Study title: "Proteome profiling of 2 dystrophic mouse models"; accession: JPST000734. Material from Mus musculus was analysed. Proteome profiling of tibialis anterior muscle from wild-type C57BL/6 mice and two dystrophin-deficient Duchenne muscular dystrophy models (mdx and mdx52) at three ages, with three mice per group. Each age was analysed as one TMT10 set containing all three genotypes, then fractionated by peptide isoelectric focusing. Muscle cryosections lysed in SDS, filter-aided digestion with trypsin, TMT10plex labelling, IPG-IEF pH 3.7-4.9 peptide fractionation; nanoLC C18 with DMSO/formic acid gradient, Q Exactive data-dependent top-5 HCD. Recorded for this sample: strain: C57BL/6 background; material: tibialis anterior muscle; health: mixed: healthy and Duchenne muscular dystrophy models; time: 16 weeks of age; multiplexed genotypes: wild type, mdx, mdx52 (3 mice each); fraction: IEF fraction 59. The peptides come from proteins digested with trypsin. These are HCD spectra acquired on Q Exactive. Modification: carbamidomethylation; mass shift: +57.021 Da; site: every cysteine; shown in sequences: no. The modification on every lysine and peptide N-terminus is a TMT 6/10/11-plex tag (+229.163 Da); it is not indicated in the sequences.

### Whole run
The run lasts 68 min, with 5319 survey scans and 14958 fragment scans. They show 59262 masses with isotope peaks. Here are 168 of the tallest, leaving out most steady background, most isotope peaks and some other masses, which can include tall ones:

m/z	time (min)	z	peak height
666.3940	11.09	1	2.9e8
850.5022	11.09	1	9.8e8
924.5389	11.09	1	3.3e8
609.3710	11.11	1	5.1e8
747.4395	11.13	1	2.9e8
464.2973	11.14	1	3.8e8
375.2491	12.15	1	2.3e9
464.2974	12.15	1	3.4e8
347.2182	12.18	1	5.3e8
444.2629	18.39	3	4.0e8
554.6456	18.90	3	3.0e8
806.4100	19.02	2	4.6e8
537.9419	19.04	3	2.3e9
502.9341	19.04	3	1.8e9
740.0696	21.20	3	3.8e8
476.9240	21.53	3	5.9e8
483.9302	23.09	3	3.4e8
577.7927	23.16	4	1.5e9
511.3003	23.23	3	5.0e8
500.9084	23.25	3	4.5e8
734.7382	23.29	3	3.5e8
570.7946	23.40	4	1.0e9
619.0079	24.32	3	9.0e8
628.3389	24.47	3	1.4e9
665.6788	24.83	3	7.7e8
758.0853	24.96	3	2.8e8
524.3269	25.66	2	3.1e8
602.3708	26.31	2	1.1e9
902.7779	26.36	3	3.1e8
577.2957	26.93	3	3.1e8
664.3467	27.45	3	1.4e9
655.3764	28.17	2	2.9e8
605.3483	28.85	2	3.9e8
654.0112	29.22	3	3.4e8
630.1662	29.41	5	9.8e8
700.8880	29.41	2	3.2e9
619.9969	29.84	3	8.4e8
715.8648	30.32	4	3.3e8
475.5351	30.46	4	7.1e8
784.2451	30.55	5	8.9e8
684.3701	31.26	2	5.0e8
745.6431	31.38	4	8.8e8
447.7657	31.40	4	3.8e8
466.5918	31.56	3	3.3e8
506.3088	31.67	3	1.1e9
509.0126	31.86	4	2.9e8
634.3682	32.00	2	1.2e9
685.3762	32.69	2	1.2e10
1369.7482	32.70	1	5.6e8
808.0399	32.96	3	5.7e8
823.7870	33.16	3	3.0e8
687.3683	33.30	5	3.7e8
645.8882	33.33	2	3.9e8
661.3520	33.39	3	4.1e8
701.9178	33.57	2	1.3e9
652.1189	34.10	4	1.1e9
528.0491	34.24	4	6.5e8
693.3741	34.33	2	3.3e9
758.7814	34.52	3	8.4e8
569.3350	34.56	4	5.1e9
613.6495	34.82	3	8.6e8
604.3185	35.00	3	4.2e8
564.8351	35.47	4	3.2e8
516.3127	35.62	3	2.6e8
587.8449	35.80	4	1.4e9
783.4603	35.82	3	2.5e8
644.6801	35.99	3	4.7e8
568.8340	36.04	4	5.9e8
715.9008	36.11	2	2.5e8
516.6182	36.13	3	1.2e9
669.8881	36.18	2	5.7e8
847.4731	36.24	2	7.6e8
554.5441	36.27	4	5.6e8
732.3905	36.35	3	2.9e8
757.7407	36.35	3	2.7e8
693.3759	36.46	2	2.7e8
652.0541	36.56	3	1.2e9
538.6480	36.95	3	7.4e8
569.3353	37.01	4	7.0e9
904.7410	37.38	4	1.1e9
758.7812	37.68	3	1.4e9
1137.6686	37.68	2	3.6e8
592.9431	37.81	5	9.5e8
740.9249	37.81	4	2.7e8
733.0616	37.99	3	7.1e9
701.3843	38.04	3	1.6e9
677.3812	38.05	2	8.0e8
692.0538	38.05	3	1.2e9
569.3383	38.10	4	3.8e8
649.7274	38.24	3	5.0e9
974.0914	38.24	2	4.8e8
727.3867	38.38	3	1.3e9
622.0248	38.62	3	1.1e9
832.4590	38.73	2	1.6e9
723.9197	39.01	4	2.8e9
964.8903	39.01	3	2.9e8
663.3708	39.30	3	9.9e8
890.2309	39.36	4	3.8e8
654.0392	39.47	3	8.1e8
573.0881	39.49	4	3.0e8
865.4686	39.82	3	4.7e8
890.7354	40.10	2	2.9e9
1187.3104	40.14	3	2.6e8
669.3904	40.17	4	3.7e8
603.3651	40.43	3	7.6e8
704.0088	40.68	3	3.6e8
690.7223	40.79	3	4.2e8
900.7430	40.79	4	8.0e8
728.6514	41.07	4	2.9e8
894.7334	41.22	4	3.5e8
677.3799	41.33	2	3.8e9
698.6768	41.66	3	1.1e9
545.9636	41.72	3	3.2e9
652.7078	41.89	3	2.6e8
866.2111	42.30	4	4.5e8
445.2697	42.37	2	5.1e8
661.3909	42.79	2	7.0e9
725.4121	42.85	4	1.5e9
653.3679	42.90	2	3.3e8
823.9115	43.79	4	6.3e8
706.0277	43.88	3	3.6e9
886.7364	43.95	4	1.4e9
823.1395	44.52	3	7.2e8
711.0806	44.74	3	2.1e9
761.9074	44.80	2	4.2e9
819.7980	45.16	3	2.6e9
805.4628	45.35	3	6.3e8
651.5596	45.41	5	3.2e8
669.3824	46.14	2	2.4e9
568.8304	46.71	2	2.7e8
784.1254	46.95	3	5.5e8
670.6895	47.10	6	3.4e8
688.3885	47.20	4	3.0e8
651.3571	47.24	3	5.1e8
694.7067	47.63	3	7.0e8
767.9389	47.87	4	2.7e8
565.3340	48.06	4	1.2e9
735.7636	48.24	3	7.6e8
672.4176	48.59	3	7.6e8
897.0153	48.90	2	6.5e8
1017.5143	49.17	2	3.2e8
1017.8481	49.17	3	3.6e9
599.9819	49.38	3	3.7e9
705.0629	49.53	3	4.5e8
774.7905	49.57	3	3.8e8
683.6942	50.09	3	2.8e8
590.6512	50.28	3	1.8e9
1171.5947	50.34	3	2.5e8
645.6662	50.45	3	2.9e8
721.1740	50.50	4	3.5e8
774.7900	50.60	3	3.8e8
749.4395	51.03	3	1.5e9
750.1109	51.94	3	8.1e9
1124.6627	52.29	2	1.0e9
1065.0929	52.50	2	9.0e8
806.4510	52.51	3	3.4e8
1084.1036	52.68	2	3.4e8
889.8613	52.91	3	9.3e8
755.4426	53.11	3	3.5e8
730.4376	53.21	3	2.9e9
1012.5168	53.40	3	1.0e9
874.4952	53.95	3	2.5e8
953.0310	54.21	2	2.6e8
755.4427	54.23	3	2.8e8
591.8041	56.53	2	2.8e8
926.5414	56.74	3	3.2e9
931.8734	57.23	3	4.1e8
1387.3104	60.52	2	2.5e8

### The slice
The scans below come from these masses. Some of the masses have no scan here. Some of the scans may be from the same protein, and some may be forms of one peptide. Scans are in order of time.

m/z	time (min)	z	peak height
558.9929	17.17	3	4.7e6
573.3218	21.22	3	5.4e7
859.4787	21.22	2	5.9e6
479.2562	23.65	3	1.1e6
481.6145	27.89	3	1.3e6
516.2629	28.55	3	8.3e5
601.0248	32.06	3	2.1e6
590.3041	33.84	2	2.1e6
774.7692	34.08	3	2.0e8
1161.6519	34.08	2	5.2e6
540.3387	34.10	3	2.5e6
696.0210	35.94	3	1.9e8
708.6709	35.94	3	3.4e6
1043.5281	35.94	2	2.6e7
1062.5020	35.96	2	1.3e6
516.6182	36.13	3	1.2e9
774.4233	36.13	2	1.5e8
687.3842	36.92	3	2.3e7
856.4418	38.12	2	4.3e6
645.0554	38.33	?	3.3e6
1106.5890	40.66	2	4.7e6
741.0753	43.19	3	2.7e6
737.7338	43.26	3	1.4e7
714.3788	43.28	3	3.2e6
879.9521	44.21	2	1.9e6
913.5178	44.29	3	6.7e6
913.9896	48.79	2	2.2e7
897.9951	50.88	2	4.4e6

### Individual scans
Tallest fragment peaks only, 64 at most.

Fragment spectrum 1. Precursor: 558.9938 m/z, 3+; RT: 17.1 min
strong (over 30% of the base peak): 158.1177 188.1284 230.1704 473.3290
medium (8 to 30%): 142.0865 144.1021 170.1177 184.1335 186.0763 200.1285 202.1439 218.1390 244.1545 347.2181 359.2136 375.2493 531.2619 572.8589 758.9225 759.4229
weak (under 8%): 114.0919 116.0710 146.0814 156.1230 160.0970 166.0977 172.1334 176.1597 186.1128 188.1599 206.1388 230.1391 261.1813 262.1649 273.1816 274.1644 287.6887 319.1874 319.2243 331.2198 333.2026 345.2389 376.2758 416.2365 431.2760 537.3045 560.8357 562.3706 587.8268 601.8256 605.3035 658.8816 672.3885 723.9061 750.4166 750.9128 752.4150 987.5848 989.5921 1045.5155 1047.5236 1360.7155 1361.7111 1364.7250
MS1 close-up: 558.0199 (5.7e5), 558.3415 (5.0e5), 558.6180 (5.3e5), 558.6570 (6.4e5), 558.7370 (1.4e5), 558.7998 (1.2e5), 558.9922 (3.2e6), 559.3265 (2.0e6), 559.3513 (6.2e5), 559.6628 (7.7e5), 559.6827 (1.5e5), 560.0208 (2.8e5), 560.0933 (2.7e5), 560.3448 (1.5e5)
Peak annotations:
376.2758  y1 +K
473.3290  y2 +P
572.8589  y6^2+
658.8816  y8^2+ +GD
359.2136  b1 +E
416.2365  b2 +G
531.2619  b3 +D
537.3045  b6^2+ +GQK
601.8256  b7^2+ +E
331.2198  a1
230.1704  intact tag
Match: EGDGQKEPK (99%)

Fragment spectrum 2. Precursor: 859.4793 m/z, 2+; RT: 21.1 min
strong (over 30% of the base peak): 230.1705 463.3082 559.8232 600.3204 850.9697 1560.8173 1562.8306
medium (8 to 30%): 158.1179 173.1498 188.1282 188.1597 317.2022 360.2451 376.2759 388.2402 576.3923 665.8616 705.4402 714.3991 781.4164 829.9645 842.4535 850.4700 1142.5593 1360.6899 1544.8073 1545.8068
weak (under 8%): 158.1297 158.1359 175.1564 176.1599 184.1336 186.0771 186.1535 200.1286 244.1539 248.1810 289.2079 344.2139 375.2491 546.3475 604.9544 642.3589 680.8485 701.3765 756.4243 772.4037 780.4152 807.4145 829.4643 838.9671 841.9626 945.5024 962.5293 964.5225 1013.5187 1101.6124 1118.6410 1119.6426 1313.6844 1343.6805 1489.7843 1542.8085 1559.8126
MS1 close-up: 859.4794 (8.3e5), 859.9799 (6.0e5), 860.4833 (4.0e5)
Peak annotations:
376.2759  y1 +K
463.3082  y2 +S
576.3923  y3 +I
705.4402  y4 +E
962.5293  y6 +QE
1118.6410  y7 +R
559.8232  y7^2+
665.8616  y9^2+ +PD
701.3765  y10^2+ +A
317.2022  b1 +S
388.2402  b2 +A
600.3204  b4 +PD
756.4243  b5 +R
1013.5187  b7 +QE
1142.5593  b8 +E
945.5024  y6-NH3
1101.6124  y7-NH3
1313.6844  y9-NH3
289.2079  a1
360.2451  a2
850.4700  parent-H2O^2+
850.9697  parent-NH3^2+
230.1705  intact tag
1119.6426  y7 M+1
Match: SAPDRQEEISK (99%)

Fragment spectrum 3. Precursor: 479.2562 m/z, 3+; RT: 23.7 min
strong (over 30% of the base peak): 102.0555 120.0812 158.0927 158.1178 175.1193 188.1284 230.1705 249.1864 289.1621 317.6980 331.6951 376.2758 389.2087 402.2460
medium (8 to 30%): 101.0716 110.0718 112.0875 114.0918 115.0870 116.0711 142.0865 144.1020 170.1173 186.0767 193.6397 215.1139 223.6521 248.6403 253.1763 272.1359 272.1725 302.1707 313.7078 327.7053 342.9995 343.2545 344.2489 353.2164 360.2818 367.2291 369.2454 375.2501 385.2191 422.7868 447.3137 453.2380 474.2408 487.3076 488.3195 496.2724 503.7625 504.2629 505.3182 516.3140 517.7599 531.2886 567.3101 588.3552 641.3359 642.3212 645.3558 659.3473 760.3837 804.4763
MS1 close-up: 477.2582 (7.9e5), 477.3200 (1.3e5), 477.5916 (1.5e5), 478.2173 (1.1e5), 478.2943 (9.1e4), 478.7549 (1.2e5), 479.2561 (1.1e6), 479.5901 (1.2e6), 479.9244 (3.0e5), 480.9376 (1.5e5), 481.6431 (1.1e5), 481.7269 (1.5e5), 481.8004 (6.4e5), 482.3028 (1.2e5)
Peak annotations:
175.1193  y1 +R
289.1621  y3 +GG
402.2460  y4 +L
531.2886  y5 +E
659.3473  y6 +Q
193.6397  b1^2+ +R
331.6951  b3^2+ +FE
389.2087  b4^2+ +D
453.2380  b5^2+ +Q
517.7599  b6^2+ +E
158.0927  y1-NH3
215.1139  y2-NH3
272.1359  y3-NH3
385.2191  y4-NH3
641.3359  y6-H2O
642.3212  y6-NH3
516.3140  b2-NH3
645.3558  b3-NH3
760.3837  b4-NH3
101.0716  imm. Q
102.0555  imm. E
112.0875  imm. R-NH3
120.0812  imm. F
230.1705  intact tag
Match: RFEDQELGGR (99%)

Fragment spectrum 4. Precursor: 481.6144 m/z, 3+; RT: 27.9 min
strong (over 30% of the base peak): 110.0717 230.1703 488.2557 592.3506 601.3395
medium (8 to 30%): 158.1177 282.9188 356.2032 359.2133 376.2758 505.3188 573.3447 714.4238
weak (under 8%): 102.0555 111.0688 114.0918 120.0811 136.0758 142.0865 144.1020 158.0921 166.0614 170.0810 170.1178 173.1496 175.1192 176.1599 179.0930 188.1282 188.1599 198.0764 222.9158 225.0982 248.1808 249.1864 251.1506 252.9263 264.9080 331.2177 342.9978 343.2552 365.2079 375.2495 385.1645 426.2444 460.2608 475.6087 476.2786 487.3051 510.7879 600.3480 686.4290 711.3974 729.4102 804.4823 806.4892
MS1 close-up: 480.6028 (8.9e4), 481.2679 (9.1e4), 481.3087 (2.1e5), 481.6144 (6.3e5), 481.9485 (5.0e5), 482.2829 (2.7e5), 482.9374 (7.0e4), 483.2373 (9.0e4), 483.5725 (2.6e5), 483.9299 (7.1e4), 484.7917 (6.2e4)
Peak annotations:
376.2758  y1 +K
505.3188  y2 +E
592.3506  y3 +S
729.4102  y4 +H
365.2079  y4^2+
359.2133  b1 +E
488.2557  b2 +E
601.3395  b3 +L
714.4238  b4 +L
426.2444  b5^2+ +H
487.3051  y2-H2O
711.3974  y4-H2O
356.2032  y4-H2O^2+
331.2177  a1
460.2608  a2
573.3447  a3
686.4290  a4
475.6087  parent-H2O^3+
225.0982  internal HS
251.1506  internal LH
102.0555  imm. E
110.0717  imm. H
230.1703  intact tag
Match: EELLHSEK (99%)

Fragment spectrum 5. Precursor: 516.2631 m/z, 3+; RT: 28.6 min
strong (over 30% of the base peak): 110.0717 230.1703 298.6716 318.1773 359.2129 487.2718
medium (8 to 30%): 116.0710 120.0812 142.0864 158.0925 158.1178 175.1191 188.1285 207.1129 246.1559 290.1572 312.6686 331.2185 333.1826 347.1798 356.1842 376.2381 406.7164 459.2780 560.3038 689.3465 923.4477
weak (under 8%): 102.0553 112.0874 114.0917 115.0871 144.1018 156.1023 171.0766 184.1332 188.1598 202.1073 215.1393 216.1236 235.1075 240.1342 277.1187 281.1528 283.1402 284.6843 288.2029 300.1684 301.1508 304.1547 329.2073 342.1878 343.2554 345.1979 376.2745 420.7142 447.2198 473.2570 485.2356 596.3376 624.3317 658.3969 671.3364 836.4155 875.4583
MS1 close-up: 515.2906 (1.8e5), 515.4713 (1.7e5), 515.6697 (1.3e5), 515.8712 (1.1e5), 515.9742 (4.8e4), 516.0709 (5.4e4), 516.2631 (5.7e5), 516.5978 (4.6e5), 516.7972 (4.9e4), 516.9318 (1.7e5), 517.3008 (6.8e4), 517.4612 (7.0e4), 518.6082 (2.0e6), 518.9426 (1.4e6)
Peak annotations:
175.1191  y1 +R
318.1773  y2 +E(me)
447.2198  y3 +E
560.3038  y4 +L
689.3465  y5 +E
836.4155  y6 +F
923.4477  y7 +S
359.2129  b1 +E
487.2718  b2 +Q
624.3317  b3 +H
312.6686  b3^2+
356.1842  b4^2+ +S
158.0925  y1-NH3
300.1684  y2-H2O
301.1508  y2-NH3
671.3364  y5-H2O
304.1547  b3-NH3^2+
347.1798  b4-H2O^2+
420.7142  b5-H2O^2+
485.2356  b6-H2O^2+
331.2185  a1
459.2780  a2
596.3376  a3
207.1129  internal SF-CO
235.1075  internal SF
277.1187  internal FE
102.0553  imm. E
110.0717  imm. H
112.0874  imm. R-NH3
120.0812  imm. F
230.1703  intact tag
Match: EQHSFELEE(me)R (90%)

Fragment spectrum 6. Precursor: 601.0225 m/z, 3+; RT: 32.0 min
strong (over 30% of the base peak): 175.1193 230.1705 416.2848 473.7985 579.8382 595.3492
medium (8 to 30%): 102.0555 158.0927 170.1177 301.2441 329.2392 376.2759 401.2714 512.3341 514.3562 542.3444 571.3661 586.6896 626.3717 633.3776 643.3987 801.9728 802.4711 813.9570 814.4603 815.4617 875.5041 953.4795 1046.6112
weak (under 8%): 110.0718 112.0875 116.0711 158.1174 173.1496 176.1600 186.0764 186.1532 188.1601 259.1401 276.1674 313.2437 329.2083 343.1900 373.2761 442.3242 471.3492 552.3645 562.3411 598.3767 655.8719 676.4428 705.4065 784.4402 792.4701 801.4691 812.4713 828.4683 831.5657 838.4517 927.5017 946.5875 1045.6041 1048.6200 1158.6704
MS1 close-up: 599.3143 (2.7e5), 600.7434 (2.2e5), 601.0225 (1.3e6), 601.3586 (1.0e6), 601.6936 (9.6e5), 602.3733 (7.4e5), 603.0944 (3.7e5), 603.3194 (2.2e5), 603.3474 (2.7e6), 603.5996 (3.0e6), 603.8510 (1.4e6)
Peak annotations: -
Match: no peptide assigned

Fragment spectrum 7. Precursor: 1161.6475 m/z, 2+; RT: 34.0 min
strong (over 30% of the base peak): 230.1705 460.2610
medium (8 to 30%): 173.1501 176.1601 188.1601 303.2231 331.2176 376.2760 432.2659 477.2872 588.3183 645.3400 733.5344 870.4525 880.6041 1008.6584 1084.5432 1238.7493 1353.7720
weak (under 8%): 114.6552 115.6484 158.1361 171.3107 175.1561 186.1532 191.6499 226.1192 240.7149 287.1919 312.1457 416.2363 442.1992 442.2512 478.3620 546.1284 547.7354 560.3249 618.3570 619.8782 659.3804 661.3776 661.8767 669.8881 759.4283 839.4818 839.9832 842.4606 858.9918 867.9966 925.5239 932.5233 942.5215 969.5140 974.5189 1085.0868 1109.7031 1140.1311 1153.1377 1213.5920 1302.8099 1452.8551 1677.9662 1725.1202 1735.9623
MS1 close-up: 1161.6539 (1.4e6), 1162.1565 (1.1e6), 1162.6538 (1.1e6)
Peak annotations:
376.2760  y1 +K
733.5344  y2 +K
880.6041  y3 +F
1008.6584  y4 +Q
1109.7031  y5 +T
1238.7493  y6 +E
1353.7720  y7 +D
1452.8551  y8 +V
1677.9662  y10 +PQ
839.4818  y10^2+
867.9966  y11^2+ +G
331.2176  b1 +T
460.2610  b2 +E
588.3183  b3 +Q
645.3400  b4 +G
870.4525  b6 +PQ
969.5140  b7 +V
1084.5432  b8 +D
1213.5920  b9 +E
858.9918  y11-H2O^2+
442.2512  b2-H2O
303.2231  a1
432.2659  a2
560.3249  a3
842.4606  a6
1153.1377  parent-NH3^2+
226.1192  internal PQ
230.1705  intact tag
839.9832  y10^2+ M+1
Match: TEQGPQVDETQFKK (99%)

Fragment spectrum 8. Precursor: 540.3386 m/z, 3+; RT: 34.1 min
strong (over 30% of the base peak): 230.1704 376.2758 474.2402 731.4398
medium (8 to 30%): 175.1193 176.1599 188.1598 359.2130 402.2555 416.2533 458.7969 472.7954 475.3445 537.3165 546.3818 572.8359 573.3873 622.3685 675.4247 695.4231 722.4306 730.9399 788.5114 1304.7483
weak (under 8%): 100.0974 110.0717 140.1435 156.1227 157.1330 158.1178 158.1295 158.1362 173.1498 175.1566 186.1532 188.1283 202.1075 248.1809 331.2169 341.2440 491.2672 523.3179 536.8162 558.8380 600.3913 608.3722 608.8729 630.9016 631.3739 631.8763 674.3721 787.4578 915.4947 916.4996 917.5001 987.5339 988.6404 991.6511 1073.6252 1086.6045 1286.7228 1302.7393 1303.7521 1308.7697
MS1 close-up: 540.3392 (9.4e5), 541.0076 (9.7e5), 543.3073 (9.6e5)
Peak annotations:
376.2758  y1 +K
475.3445  y2 +V
546.3818  y3 +A
675.4247  y4 +E
788.5114  y5 +L
573.3873  y6^2+ +K
630.9016  y7^2+ +D
359.2130  b1 +E
474.2402  b2 +D
416.2533  b3^2+ +K
472.7954  b4^2+ +L
1073.6252  b5 +E
537.3165  b5^2+
572.8359  b6^2+ +A
622.3685  b7^2+ +V
331.2169  a1
600.3913  internal KLE
230.1704  intact tag
Match: EDKLEAVK (99%)

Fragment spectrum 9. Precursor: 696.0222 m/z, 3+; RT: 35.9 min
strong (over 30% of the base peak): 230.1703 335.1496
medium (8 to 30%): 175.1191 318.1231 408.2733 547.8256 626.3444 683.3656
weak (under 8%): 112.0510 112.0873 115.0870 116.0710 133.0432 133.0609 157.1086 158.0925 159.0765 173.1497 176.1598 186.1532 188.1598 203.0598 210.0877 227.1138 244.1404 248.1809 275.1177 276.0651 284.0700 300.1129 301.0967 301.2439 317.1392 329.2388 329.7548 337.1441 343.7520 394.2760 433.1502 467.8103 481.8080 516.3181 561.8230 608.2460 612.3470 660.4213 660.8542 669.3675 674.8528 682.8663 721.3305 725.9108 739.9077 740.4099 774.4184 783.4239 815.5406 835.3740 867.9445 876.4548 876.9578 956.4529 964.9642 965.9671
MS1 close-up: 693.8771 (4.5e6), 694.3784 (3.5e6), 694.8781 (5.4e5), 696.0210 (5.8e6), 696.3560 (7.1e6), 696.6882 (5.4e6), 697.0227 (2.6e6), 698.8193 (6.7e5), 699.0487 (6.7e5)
Peak annotations:
175.1191  y1 +R
335.1496  y2 +C
608.2460  y5 +SAD
721.3305  y6 +L
835.3740  y7 +N
329.2388  b1 +V
343.7520  b2^2+ +K
815.5406  b3 +E
408.2733  b3^2+
481.8080  b4^2+ +F
561.8230  b5^2+ +C
626.3444  b6^2+ +E
683.3656  b7^2+ +N
739.9077  b8^2+ +L
783.4239  b9^2+ +S
876.4548  b11^2+ +AD
157.1086  y1-H2O
158.0925  y1-NH3
317.1392  y2-H2O
318.1231  y2-NH3
433.1502  y3-NH3
674.8528  b7-NH3^2+
774.4184  b9-H2O^2+
867.9445  b11-NH3^2+
301.2439  a1
159.0765  internal SA
276.0651  internal DC
112.0873  imm. R-NH3
133.0432  imm. C(cam)
230.1703  intact tag
740.4099  b8^2+ M+1
876.9578  b11^2+ M+1
Match: VKEFCENLSADCR (99%)

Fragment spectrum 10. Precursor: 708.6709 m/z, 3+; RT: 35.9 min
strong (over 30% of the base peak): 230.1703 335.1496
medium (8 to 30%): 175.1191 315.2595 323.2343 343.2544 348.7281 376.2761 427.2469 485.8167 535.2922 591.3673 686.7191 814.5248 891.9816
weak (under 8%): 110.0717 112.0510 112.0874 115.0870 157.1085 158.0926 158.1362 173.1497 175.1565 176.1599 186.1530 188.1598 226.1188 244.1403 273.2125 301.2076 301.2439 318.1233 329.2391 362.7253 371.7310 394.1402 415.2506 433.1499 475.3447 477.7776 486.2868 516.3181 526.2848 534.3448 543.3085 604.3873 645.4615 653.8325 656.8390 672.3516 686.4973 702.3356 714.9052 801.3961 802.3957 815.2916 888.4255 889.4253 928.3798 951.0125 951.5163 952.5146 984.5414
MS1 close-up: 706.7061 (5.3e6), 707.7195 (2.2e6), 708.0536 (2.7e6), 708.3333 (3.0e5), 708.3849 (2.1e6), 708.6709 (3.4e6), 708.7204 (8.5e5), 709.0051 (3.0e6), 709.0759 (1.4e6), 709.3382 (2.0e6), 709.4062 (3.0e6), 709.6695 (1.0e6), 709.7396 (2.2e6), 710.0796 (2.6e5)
Against scan 9, this peptide measures about 37.95 Da heavier. Shared peaks include that scan's b1, y1 and y2. Shifted by that mass, divided by the ion's charge: that scan's b3^2+ to 427.2469, b7^2+ to 702.3356, b9^2+ to 802.3957.
Peak annotations:
175.1191  y1 +R
335.1496  y2 +C
329.2391  b1 +V
686.4973  b2 +K
427.2469  b3^2+ +E(ca)
702.3356  b7^2+
802.3957  b9^2+ +LS
157.1085  y1-H2O
158.0926  y1-NH3
318.1233  y2-NH3
433.1499  y3-NH3
301.2439  a1
112.0874  imm. R-NH3
230.1703  intact tag
Match: VKEFCENLSADCR + a calcium ion in place of two protons (+37.947 Da) (site open) (90%)

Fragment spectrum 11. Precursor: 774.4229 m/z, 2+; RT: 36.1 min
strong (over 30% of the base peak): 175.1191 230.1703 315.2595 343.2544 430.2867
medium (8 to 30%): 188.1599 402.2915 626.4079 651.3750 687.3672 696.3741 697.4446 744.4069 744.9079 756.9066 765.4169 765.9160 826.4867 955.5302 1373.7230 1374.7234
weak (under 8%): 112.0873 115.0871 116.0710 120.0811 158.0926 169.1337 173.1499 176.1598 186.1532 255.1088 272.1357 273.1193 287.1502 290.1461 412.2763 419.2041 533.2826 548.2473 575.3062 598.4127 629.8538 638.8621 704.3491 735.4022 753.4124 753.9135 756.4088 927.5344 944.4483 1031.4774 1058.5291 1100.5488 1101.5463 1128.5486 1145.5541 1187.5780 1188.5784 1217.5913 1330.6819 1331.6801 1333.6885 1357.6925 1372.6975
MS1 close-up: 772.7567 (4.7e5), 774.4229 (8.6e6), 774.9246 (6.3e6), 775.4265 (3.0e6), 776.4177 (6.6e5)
Peak annotations:
175.1191  y1 +R
290.1461  y2 +D
343.2544  b1 +L
430.2867  b2 +S
626.4079  b4 +PV
697.4446  b5 +A
826.4867  b6 +E
955.5302  b7 +E
629.8538  b9^2+ +FR
1373.7230  b10 +D
687.3672  b10^2+
158.0926  y1-NH3
272.1357  y2-H2O
273.1193  y2-NH3
575.3062  y4-H2O
704.3491  y5-H2O
1100.5488  y9-H2O
1187.5780  y10-H2O
412.2763  b2-H2O
315.2595  a1
402.2915  a2
598.4127  a4
927.5344  a7
765.4169  parent-H2O^2+
765.9160  parent-NH3^2+
419.2041  internal FRD
548.2473  internal EFRD
112.0873  imm. R-NH3
120.0811  imm. F
230.1703  intact tag
1101.5463  y9-H2O M+1
1188.5784  y10-H2O M+1
1374.7234  b10 M+1
Match: LSPVAEEFRDR (99%)

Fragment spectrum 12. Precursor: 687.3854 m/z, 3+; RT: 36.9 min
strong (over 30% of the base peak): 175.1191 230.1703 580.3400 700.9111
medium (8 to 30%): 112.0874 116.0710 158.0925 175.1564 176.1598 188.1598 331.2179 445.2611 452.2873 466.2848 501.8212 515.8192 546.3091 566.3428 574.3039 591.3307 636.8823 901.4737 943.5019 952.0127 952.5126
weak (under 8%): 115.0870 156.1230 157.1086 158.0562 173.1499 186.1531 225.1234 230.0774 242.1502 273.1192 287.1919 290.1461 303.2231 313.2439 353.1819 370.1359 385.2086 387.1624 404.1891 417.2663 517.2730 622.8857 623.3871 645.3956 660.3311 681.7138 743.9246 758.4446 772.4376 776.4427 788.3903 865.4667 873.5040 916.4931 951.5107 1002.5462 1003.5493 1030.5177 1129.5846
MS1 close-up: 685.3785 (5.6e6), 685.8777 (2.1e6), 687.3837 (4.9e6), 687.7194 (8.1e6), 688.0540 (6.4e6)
Peak annotations:
175.1191  y1 +R
290.1461  y2 +D
404.1891  y3 +N
517.2730  y4 +L
660.3311  y5 +E(me)
788.3903  y6 +Q
901.4737  y7 +L
1030.5177  y8 +E
1129.5846  y9 +V
743.9246  y10^2+ +K
865.4667  y12^2+ +NE
331.2179  b1 +T
445.2611  b2 +N
574.3039  b3 +E
466.2848  b4^2+ +K
515.8192  b5^2+ +V
580.3400  b6^2+ +E
636.8823  b7^2+ +L
700.9111  b8^2+ +Q
772.4376  b9^2+ +E(me)
157.1086  y1-H2O
158.0925  y1-NH3
273.1192  y2-NH3
387.1624  y3-NH3
303.2231  a1
417.2663  a2
546.3091  a3
681.7138  parent-NH3^3+
230.0774  internal ND
242.1502  internal LQ
385.2086  internal LQE(me)
112.0874  imm. R-NH3
230.1703  intact tag
Match: TNEKVELQE(me)LNDR (90%)

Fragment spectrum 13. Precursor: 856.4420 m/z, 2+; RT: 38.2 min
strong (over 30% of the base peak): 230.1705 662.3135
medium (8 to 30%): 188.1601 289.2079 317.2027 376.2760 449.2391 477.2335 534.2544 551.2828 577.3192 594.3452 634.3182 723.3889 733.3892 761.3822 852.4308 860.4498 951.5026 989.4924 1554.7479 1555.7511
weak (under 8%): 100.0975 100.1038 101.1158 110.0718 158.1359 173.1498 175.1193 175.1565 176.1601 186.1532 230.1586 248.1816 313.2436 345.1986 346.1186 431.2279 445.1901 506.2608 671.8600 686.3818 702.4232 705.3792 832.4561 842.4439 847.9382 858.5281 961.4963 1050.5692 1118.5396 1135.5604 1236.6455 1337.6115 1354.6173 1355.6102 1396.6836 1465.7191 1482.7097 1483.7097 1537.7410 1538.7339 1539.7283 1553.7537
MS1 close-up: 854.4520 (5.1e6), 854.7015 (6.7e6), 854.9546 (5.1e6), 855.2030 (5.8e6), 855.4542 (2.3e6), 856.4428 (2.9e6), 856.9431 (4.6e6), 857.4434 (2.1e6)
Peak annotations:
376.2760  y1 +K
594.3452  y2 +W(diox)
723.3889  y3 +E
852.4308  y4 +E
951.5026  y5 +V
1050.5692  y6 +V
317.2027  b1 +S
477.2335  b2 +C
534.2544  b3 +G
662.3135  b4 +Q
761.3822  b5 +V
860.4498  b6 +V
989.4924  b7 +E
1118.5396  b8 +E
577.3192  y2-NH3
705.3792  y3-H2O
842.4439  b6-H2O
289.2079  a1
449.2391  a2
506.2608  a3
634.3182  a4
733.3892  a5
832.4561  a6
961.4963  a7
346.1186  internal CGQ
445.1901  internal CGQV
230.1705  intact tag
Match: SCGQVVEEW(diox)K (90%)

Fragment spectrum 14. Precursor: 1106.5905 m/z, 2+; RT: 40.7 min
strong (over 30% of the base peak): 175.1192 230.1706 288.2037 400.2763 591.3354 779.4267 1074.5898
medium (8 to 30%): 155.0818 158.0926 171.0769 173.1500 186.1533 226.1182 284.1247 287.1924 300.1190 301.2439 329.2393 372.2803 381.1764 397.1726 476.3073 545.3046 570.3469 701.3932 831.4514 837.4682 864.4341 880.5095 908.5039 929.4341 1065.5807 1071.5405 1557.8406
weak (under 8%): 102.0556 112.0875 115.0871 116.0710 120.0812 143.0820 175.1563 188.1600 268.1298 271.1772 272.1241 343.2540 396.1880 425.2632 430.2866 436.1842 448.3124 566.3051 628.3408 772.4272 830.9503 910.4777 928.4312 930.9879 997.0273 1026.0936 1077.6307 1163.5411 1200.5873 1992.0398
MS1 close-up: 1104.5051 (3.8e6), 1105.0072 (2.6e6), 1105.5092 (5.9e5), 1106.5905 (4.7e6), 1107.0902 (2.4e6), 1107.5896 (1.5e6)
Peak annotations:
175.1192  y1 +R
288.2037  y2 +L
545.3046  y5 +GAE
329.2393  b1 +V
476.3073  b2 +F
591.3354  b3 +D
1077.6307  b5 +KE
158.0926  y1-NH3
271.1772  y2-NH3
301.2439  a1
448.3124  a2
102.0556  imm. E
112.0875  imm. R-NH3
120.0812  imm. F
230.1706  intact tag
Match: VFDKESN(deam)GTVMGAELR (70%)

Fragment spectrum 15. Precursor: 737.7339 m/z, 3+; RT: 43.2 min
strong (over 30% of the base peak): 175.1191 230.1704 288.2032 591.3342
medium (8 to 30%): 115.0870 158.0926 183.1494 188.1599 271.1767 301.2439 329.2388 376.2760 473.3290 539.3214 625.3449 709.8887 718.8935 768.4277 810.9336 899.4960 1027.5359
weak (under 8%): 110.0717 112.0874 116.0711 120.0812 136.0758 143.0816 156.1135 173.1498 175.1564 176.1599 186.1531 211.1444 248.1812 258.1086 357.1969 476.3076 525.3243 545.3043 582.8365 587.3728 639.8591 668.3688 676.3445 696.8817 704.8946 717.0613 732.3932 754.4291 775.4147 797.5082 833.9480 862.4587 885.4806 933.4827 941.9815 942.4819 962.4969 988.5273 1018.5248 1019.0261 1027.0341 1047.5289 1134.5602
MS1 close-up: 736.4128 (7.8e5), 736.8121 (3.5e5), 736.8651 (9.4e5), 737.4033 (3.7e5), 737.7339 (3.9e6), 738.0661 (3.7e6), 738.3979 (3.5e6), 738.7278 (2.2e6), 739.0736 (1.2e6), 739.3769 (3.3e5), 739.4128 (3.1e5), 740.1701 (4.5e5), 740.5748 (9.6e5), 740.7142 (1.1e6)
Peak annotations:
175.1191  y1 +R
288.2032  y2 +L
545.3043  y5 +GAE
676.3445  y6 +M
775.4147  y7 +V
933.4827  y9 +GT
1047.5289  y10 +N
1134.5602  y11 +S
810.9336  y13^2+ +KE
941.9815  y15^2+ +FD
329.2388  b1 +V
476.3076  b2 +F
591.3342  b3 +D
539.3214  b5^2+ +KE
582.8365  b6^2+ +S
639.8591  b7^2+ +N
668.3688  b8^2+ +G
718.8935  b9^2+ +T
768.4277  b10^2+ +V
833.9480  b11^2+ +M
862.4587  b12^2+ +G
962.4969  b14^2+ +AE
158.0926  y1-NH3
271.1767  y2-NH3
709.8887  b9-H2O^2+
301.2439  a1
258.1086  internal GAE
112.0874  imm. R-NH3
120.0812  imm. F
230.1704  intact tag
942.4819  y15^2+ M+1
Match: VFDKESNGTVMGAELR (99%)

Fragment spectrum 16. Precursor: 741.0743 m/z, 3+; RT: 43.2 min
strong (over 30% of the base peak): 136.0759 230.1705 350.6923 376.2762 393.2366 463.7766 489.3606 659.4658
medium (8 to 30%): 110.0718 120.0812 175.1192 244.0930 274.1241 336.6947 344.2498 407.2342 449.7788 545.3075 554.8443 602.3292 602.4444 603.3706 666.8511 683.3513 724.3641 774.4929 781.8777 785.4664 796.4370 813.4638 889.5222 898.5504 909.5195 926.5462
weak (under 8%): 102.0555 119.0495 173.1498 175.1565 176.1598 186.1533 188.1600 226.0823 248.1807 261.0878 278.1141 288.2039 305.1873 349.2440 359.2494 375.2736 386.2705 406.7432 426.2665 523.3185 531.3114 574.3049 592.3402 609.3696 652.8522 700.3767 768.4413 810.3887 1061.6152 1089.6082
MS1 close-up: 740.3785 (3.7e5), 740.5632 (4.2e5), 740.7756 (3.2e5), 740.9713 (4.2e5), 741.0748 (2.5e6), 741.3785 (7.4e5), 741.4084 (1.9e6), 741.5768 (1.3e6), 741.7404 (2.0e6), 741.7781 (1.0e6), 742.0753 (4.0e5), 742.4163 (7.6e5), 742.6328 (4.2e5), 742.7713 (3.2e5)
Peak annotations:
376.2762  y1 +K
489.3606  y2 +I
602.4444  y3 +I
659.4658  y4 +G
774.4929  y5 +N(deam)
889.5222  y6 +D
386.2705  b1 +R
700.3767  b4 +GPC
350.6923  b4^2+
813.4638  b5 +I
407.2342  b5^2+
926.5462  b6 +I
463.7766  b6^2+
1089.6082  b7 +Y
545.3075  b7^2+
602.3292  b8^2+ +N
666.8511  b9^2+ +E
724.3641  b10^2+ +D
781.8777  b11^2+ +N(deam)
810.3887  b12^2+ +G
359.2494  y1-NH3
426.2665  b2-NH3
523.3185  b3-NH3
683.3513  b4-NH3
796.4370  b5-NH3
909.5195  b6-NH3
785.4664  a5
898.5504  a6
1061.6152  a7
226.0823  internal NE-H2O
244.0930  internal NE
274.1241  internal CI
278.1141  internal YN
102.0555  imm. E
136.0759  imm. Y
230.1705  intact tag
Match: RGPCIIYNEDN(deam)GIIK (99%)

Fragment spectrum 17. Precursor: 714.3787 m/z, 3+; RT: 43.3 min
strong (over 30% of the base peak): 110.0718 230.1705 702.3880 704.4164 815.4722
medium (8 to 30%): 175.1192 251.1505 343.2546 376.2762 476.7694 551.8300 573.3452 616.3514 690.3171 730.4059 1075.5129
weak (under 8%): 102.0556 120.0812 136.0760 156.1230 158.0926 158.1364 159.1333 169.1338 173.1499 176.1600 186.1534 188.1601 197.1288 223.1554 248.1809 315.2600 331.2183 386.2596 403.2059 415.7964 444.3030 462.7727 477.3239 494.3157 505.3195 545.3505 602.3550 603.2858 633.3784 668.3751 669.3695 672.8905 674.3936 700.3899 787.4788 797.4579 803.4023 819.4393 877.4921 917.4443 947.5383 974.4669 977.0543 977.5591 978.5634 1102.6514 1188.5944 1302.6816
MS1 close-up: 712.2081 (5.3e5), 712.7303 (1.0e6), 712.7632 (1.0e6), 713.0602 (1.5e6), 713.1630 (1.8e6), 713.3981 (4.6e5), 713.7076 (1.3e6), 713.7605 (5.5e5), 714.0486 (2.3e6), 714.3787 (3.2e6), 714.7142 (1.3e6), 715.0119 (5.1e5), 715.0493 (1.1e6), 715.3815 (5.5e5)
Peak annotations:
175.1192  y1 +R
403.2059  y3 +NN
603.2858  y5 +AE
690.3171  y6 +S
803.4023  y7 +L
917.4443  y8 +N
974.4669  y9 +G
1075.5129  y10 +T
1188.5944  y11 +L
331.2183  b1 +T
444.3030  b2 +L
573.3452  b3 +E
702.3880  b4 +E
815.4722  b5 +L
476.7694  b6^2+ +H
669.3695  b10^2+
158.0926  y1-NH3
797.4579  b5-H2O
545.3505  a3
674.3936  a4
787.4788  a5
223.1554  internal LH-CO
251.1505  internal LH
102.0556  imm. E
110.0718  imm. H
230.1705  intact tag
Match: TLEELHLTGNLSAENNR isolated at M+1 (99%)

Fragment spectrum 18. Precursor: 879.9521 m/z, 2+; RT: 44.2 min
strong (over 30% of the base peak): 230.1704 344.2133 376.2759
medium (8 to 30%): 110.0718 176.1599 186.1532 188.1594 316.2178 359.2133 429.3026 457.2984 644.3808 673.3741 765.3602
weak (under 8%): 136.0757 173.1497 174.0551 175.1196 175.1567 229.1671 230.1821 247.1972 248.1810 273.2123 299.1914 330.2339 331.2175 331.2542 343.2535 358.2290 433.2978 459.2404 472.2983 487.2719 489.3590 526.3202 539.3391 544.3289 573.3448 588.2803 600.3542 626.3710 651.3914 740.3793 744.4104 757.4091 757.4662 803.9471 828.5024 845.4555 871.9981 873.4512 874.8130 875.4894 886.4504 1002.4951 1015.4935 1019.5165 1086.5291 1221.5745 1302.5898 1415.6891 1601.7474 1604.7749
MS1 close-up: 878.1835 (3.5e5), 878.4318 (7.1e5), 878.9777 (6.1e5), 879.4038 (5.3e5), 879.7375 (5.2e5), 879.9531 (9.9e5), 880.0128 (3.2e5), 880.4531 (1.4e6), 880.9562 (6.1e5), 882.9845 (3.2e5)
Peak annotations:
376.2759  y1 +K
539.3391  y2 +Y
757.4091  y3 +W(diox)
886.4504  y4 +E
1015.4935  y5 +E
1086.5291  y6 +A
1415.6891  y9 +ISE
344.2133  b1 +N
457.2984  b2 +I
544.3289  b3 +S
673.3741  b4 +E
744.4104  b5 +A
873.4512  b6 +E
1002.4951  b7 +E
740.3793  y3-NH3
526.3202  b3-H2O
316.2178  a1
429.3026  a2
845.4555  a6
136.0757  imm. Y
230.1704  intact tag
Match: NISEAEEW(diox)YK (90%)

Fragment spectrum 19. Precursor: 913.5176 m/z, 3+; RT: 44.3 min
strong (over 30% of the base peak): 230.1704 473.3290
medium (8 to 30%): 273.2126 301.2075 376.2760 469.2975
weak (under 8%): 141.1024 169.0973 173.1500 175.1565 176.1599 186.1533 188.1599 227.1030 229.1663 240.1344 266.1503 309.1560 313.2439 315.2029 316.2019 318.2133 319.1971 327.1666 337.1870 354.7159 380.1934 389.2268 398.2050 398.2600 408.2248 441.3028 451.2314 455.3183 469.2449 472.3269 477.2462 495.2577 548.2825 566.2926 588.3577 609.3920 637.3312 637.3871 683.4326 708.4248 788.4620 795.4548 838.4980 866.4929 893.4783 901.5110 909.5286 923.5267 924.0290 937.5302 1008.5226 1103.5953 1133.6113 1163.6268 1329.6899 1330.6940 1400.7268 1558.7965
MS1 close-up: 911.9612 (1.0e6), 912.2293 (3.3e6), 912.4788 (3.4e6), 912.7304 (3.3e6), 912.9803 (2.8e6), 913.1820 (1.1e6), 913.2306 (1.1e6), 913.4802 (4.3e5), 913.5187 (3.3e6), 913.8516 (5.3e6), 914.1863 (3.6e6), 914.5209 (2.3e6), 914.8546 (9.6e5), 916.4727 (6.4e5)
Peak annotations:
376.2760  y1 +K
473.3290  y2 +P
588.3577  y3 +D
1008.5226  y7
788.4620  y10^2+ +PLK
901.5110  y12^2+ +PE
301.2075  b1 +A
398.2600  b2 +P
469.2975  b3 +A
637.3871  b5 +PA
708.4248  b6 +A
795.4548  b7 +S
866.4929  b8 +A
937.5302  b9 +A
1163.6268  b11 +PE
923.5267  b15^2+
1133.6113  b19^2+
455.3183  y2-H2O
273.2126  a1
441.3028  a3
609.3920  a5
838.4980  a8
141.1024  internal PA-CO
169.0973  internal PA
227.1030  internal PE
240.1344  internal APA
266.1503  internal PAP
327.1666  internal PAAS
337.1870  internal PAPA
398.2050  internal PAASA
408.2248  internal PAPAA
495.2577  internal PAPAAS
683.4326  internal PLKD
909.5286  internal PEPLKD
230.1704  intact tag
924.0290  b15^2+ M+1
Match: APAPAASAAPEPLKDSAFDPK (99%)

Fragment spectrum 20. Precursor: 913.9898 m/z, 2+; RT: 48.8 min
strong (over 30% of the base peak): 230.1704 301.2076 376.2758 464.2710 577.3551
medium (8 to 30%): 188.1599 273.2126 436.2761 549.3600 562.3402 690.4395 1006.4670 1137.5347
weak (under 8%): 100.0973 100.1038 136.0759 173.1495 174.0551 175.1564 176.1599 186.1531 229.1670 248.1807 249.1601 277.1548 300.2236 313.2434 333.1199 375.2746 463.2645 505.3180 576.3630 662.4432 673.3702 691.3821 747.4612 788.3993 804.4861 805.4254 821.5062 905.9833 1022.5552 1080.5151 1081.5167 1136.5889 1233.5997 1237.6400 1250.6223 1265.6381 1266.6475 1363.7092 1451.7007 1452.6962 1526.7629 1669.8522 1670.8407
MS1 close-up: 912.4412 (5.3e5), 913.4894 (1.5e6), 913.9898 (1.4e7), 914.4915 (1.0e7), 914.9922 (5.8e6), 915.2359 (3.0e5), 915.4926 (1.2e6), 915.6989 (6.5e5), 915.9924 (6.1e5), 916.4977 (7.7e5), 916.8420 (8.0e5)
Peak annotations:
376.2758  y1 +K
505.3180  y2 +E
562.3402  y3 +G
691.3821  y4 +E
805.4254  y5 +N
1080.5151  y7 +GW(diox)
1137.5347  y8 +G
1250.6223  y9 +L
1363.7092  y10 +L
1526.7629  y11 +Y
301.2076  b1 +A
464.2710  b2 +Y
577.3551  b3 +L
690.4395  b4 +L
747.4612  b5 +G
804.4861  b6 +G
1022.5552  b7 +W(diox)
1136.5889  b8 +N
1265.6381  b9 +E
1451.7007  b11 +GE
673.3702  y4-H2O
788.3993  y5-NH3
1006.4670  y6-NH3
1233.5997  y9-NH3
273.2126  a1
436.2761  a2
549.3600  a3
662.4432  a4
1237.6400  a9
249.1601  internal YL-CO
277.1548  internal YL
333.1199  internal W(diox)N
136.0759  imm. Y
230.1704  intact tag
1081.5167  y7 M+1
1266.6475  b9 M+1
1452.6962  b11 M+1
Match: AYLLGGW(diox)NEGEK (90%)

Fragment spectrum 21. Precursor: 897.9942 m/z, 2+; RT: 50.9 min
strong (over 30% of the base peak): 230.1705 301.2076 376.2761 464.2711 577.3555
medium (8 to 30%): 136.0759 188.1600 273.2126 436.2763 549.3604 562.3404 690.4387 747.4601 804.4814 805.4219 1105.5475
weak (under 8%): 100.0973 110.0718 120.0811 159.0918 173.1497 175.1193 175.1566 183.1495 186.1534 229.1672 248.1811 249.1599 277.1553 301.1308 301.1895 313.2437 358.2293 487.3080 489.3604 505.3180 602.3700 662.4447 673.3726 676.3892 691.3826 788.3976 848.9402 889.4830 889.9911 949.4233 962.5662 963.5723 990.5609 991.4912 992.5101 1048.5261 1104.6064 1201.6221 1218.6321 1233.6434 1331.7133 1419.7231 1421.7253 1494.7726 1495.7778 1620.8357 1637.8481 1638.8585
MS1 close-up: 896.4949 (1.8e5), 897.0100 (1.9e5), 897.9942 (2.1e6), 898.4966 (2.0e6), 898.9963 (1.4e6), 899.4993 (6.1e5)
Against scan 20, this peptide measures about 31.99 Da lighter. The peaks in common include that scan's b4, b5, b6, y1, y2, y3, y4 and y5. Moved by the same mass: scan 20's b7 to 990.5609, b8 to 1104.6064, b9 to 1233.6434, b11 to 1419.7231, y7 to 1048.5261.
Peak annotations:
376.2761  y1 +K
505.3180  y2 +E
562.3404  y3 +G
691.3826  y4 +E
805.4219  y5 +N
1048.5261  y7 +GW
1105.5475  y8 +G
1218.6321  y9 +L
1331.7133  y10 +L
1494.7726  y11 +Y
301.2076  b1 +A
464.2711  b2 +Y
577.3555  b3 +L
690.4387  b4 +L
747.4601  b5 +G
804.4814  b6 +G
990.5609  b7 +W
1104.6064  b8 +N
1233.6434  b9 +E
1419.7231  b11 +GE
487.3080  y2-H2O
673.3726  y4-H2O
788.3976  y5-NH3
273.2126  a1
436.2763  a2
549.3604  a3
662.4447  a4
962.5662  a7
889.4830  parent-NH3^2+
249.1599  internal YL-CO
277.1553  internal YL
301.1308  internal WN
136.0759  imm. Y
159.0918  imm. W
230.1705  intact tag
889.9911  parent-NH3^2+ M+1
963.5723  a7 M+1
Match: AYLLGGWNEGEK (99%)

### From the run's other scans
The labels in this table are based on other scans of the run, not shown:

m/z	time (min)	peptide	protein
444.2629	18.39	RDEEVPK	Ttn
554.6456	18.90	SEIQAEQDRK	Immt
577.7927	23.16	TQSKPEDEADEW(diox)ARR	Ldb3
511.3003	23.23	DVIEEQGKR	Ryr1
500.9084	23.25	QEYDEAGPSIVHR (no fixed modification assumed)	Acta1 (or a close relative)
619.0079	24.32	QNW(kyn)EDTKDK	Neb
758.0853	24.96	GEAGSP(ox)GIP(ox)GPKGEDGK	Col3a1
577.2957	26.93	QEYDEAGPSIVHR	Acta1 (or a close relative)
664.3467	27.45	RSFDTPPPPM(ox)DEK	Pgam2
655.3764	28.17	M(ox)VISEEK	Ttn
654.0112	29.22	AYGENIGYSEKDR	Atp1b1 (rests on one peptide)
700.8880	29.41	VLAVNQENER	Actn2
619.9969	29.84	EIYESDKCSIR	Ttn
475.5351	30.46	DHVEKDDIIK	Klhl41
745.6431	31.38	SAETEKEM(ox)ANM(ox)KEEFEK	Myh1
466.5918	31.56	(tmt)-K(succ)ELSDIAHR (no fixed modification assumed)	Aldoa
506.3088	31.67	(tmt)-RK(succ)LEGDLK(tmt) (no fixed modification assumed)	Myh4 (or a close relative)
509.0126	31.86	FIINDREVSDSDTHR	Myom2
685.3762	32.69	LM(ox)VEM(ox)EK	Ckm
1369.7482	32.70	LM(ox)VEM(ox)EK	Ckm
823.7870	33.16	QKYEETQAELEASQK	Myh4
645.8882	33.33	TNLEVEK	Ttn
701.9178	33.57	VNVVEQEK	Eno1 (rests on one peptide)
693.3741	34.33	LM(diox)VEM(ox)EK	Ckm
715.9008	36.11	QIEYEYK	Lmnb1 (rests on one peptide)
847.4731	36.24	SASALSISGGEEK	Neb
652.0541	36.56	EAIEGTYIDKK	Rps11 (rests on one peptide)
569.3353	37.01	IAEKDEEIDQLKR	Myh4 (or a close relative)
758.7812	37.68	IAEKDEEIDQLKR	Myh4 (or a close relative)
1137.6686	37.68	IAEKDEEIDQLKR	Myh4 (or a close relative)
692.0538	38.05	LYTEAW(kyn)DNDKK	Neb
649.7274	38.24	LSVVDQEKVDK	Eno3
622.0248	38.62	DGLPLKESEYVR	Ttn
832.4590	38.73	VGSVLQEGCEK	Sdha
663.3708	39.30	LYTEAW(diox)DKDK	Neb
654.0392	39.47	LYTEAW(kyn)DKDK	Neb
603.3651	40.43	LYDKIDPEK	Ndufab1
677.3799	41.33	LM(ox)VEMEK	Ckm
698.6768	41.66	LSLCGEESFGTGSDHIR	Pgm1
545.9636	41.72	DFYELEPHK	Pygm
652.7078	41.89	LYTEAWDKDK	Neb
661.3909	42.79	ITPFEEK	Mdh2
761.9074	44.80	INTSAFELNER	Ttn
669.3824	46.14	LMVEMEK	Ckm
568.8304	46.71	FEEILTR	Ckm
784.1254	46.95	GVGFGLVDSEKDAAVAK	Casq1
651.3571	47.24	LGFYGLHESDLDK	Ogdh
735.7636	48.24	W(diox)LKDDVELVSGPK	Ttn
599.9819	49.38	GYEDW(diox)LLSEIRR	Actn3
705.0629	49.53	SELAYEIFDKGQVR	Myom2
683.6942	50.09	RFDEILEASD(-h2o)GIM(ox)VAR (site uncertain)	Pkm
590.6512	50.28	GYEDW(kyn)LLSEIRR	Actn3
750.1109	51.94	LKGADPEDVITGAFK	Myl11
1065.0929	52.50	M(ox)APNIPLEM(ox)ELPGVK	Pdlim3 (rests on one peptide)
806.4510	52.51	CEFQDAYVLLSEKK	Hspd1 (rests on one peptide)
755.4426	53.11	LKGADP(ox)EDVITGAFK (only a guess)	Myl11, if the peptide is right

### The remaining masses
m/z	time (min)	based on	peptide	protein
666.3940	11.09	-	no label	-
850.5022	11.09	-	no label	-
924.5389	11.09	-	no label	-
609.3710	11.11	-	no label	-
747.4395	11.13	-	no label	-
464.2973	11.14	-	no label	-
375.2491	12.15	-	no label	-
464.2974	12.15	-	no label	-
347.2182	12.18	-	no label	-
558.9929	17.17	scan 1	EGDGQKEPK	Svil
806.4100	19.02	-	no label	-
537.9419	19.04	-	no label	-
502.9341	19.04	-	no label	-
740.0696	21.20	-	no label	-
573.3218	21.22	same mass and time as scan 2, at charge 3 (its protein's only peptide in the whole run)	SAPDRQEEISK	Ago2 (rests on one peptide)
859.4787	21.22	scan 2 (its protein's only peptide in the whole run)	SAPDRQEEISK	Ago2 (rests on one peptide)
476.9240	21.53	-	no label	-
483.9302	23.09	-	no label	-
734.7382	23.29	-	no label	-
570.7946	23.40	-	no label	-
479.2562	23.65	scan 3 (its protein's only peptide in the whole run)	RFEDQELGGR	Baz1b (rests on one peptide)
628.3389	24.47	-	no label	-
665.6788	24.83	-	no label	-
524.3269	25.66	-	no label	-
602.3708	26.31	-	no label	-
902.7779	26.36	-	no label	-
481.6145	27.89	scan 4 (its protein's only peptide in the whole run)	EELLHSEK	Ddx56 (rests on one peptide)
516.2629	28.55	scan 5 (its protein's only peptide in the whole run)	EQHSFELEE(me)R	Atl3 (rests on one peptide)
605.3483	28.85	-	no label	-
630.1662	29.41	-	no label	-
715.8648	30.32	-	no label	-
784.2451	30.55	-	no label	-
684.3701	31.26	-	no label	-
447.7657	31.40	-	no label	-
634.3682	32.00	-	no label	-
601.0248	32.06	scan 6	no label	-
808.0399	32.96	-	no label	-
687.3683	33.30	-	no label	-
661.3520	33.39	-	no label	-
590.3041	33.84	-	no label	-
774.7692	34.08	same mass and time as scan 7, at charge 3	TEQGPQVDETQFKK	Aldh2
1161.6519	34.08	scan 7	TEQGPQVDETQFKK	Aldh2
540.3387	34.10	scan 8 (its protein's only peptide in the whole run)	EDKLEAVK	Pold3 (rests on one peptide)
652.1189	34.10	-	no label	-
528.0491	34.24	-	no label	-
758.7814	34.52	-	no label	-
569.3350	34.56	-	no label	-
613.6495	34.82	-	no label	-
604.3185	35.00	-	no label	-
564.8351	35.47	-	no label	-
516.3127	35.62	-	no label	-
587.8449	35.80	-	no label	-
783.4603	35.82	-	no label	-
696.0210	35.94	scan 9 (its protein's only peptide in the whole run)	VKEFCENLSADCR	Ppp2r1a (rests on one peptide)
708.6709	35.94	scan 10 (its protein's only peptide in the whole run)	VKEFCENLSADCR + a calcium ion in place of two protons (+37.947 Da) (site open)	Ppp2r1a (rests on one peptide)
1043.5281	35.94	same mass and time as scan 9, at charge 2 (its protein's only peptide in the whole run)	VKEFCENLSADCR	Ppp2r1a (rests on one peptide)
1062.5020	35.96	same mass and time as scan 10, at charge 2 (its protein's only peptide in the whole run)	VKEFCENLSADCR plus a calcium ion in place of two protons (+37.947 Da), site not determined	Ppp2r1a (rests on one peptide)
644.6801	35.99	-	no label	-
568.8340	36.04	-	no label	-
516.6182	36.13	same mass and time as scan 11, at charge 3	LSPVAEEFRDR	Apoa1
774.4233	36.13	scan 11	LSPVAEEFRDR	Apoa1
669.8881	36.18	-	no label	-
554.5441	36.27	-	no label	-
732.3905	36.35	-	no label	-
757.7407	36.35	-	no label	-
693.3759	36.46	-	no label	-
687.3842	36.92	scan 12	TNEKVELQE(me)LNDR	Des (or a close relative)
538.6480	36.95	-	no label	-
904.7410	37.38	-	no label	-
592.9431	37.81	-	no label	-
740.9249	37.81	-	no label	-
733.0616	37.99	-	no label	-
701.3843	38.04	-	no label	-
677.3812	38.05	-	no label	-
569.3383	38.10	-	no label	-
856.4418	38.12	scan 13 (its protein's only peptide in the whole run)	SCGQVVEEW(diox)K	Atp1b2 (rests on one peptide)
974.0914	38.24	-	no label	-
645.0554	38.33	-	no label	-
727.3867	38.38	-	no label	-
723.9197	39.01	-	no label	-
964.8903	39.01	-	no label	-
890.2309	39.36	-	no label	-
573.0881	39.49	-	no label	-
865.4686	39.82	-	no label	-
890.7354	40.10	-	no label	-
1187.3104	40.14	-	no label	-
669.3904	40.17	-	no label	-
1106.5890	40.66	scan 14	VFDKESN(deam)GTVMGAELR (uncertain)	Myl4, if the peptide is right
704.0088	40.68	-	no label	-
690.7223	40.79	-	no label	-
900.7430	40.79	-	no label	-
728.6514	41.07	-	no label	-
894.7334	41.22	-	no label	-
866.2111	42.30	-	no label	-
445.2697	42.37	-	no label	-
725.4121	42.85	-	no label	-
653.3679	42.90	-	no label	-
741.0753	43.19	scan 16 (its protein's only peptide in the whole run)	RGPCIIYNEDN(deam)GIIK	Rpl4 (rests on one peptide)
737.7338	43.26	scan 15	VFDKESNGTVMGAELR	Myl4
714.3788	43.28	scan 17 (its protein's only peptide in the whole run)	TLEELHLTGNLSAENNR isolated at M+1	Lrrc8a (rests on one peptide)
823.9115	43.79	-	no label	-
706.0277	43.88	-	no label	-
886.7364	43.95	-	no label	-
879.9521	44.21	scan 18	NISEAEEW(diox)YK	Des
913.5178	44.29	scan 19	APAPAASAAPEPLKDSAFDPK	Myl4
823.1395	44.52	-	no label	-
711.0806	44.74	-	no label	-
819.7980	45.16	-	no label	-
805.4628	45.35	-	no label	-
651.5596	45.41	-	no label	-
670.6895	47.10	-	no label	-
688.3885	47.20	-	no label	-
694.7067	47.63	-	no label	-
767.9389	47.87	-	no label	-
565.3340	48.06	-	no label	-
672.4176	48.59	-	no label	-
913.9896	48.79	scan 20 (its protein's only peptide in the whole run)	AYLLGGW(diox)NEGEK	Klhl31 (rests on one peptide)
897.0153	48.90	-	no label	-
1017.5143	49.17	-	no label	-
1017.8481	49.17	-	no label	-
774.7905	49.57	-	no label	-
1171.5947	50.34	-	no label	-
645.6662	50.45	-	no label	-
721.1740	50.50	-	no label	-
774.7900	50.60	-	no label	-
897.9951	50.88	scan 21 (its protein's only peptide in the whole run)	AYLLGGWNEGEK	Klhl31 (rests on one peptide)
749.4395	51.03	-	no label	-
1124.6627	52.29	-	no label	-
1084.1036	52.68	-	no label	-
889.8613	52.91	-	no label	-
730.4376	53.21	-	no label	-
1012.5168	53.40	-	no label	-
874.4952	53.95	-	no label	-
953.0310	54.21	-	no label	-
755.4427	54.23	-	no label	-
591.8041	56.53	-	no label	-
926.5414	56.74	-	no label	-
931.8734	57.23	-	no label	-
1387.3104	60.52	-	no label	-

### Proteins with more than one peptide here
- Scans 12 and 18: 2 peptides of Desmin (Des, P31001). These scans cover residues 105-117 and 287-296 of its 469 residues. 1 of the peptides could also come from a close relative.
- Scans 15 and 19: 2 peptides of Myosin light chain 4 (Myl4, P09541). These scans cover residues 18-38 and 137-152 of its 193 residues. Scan 14 may belong here too.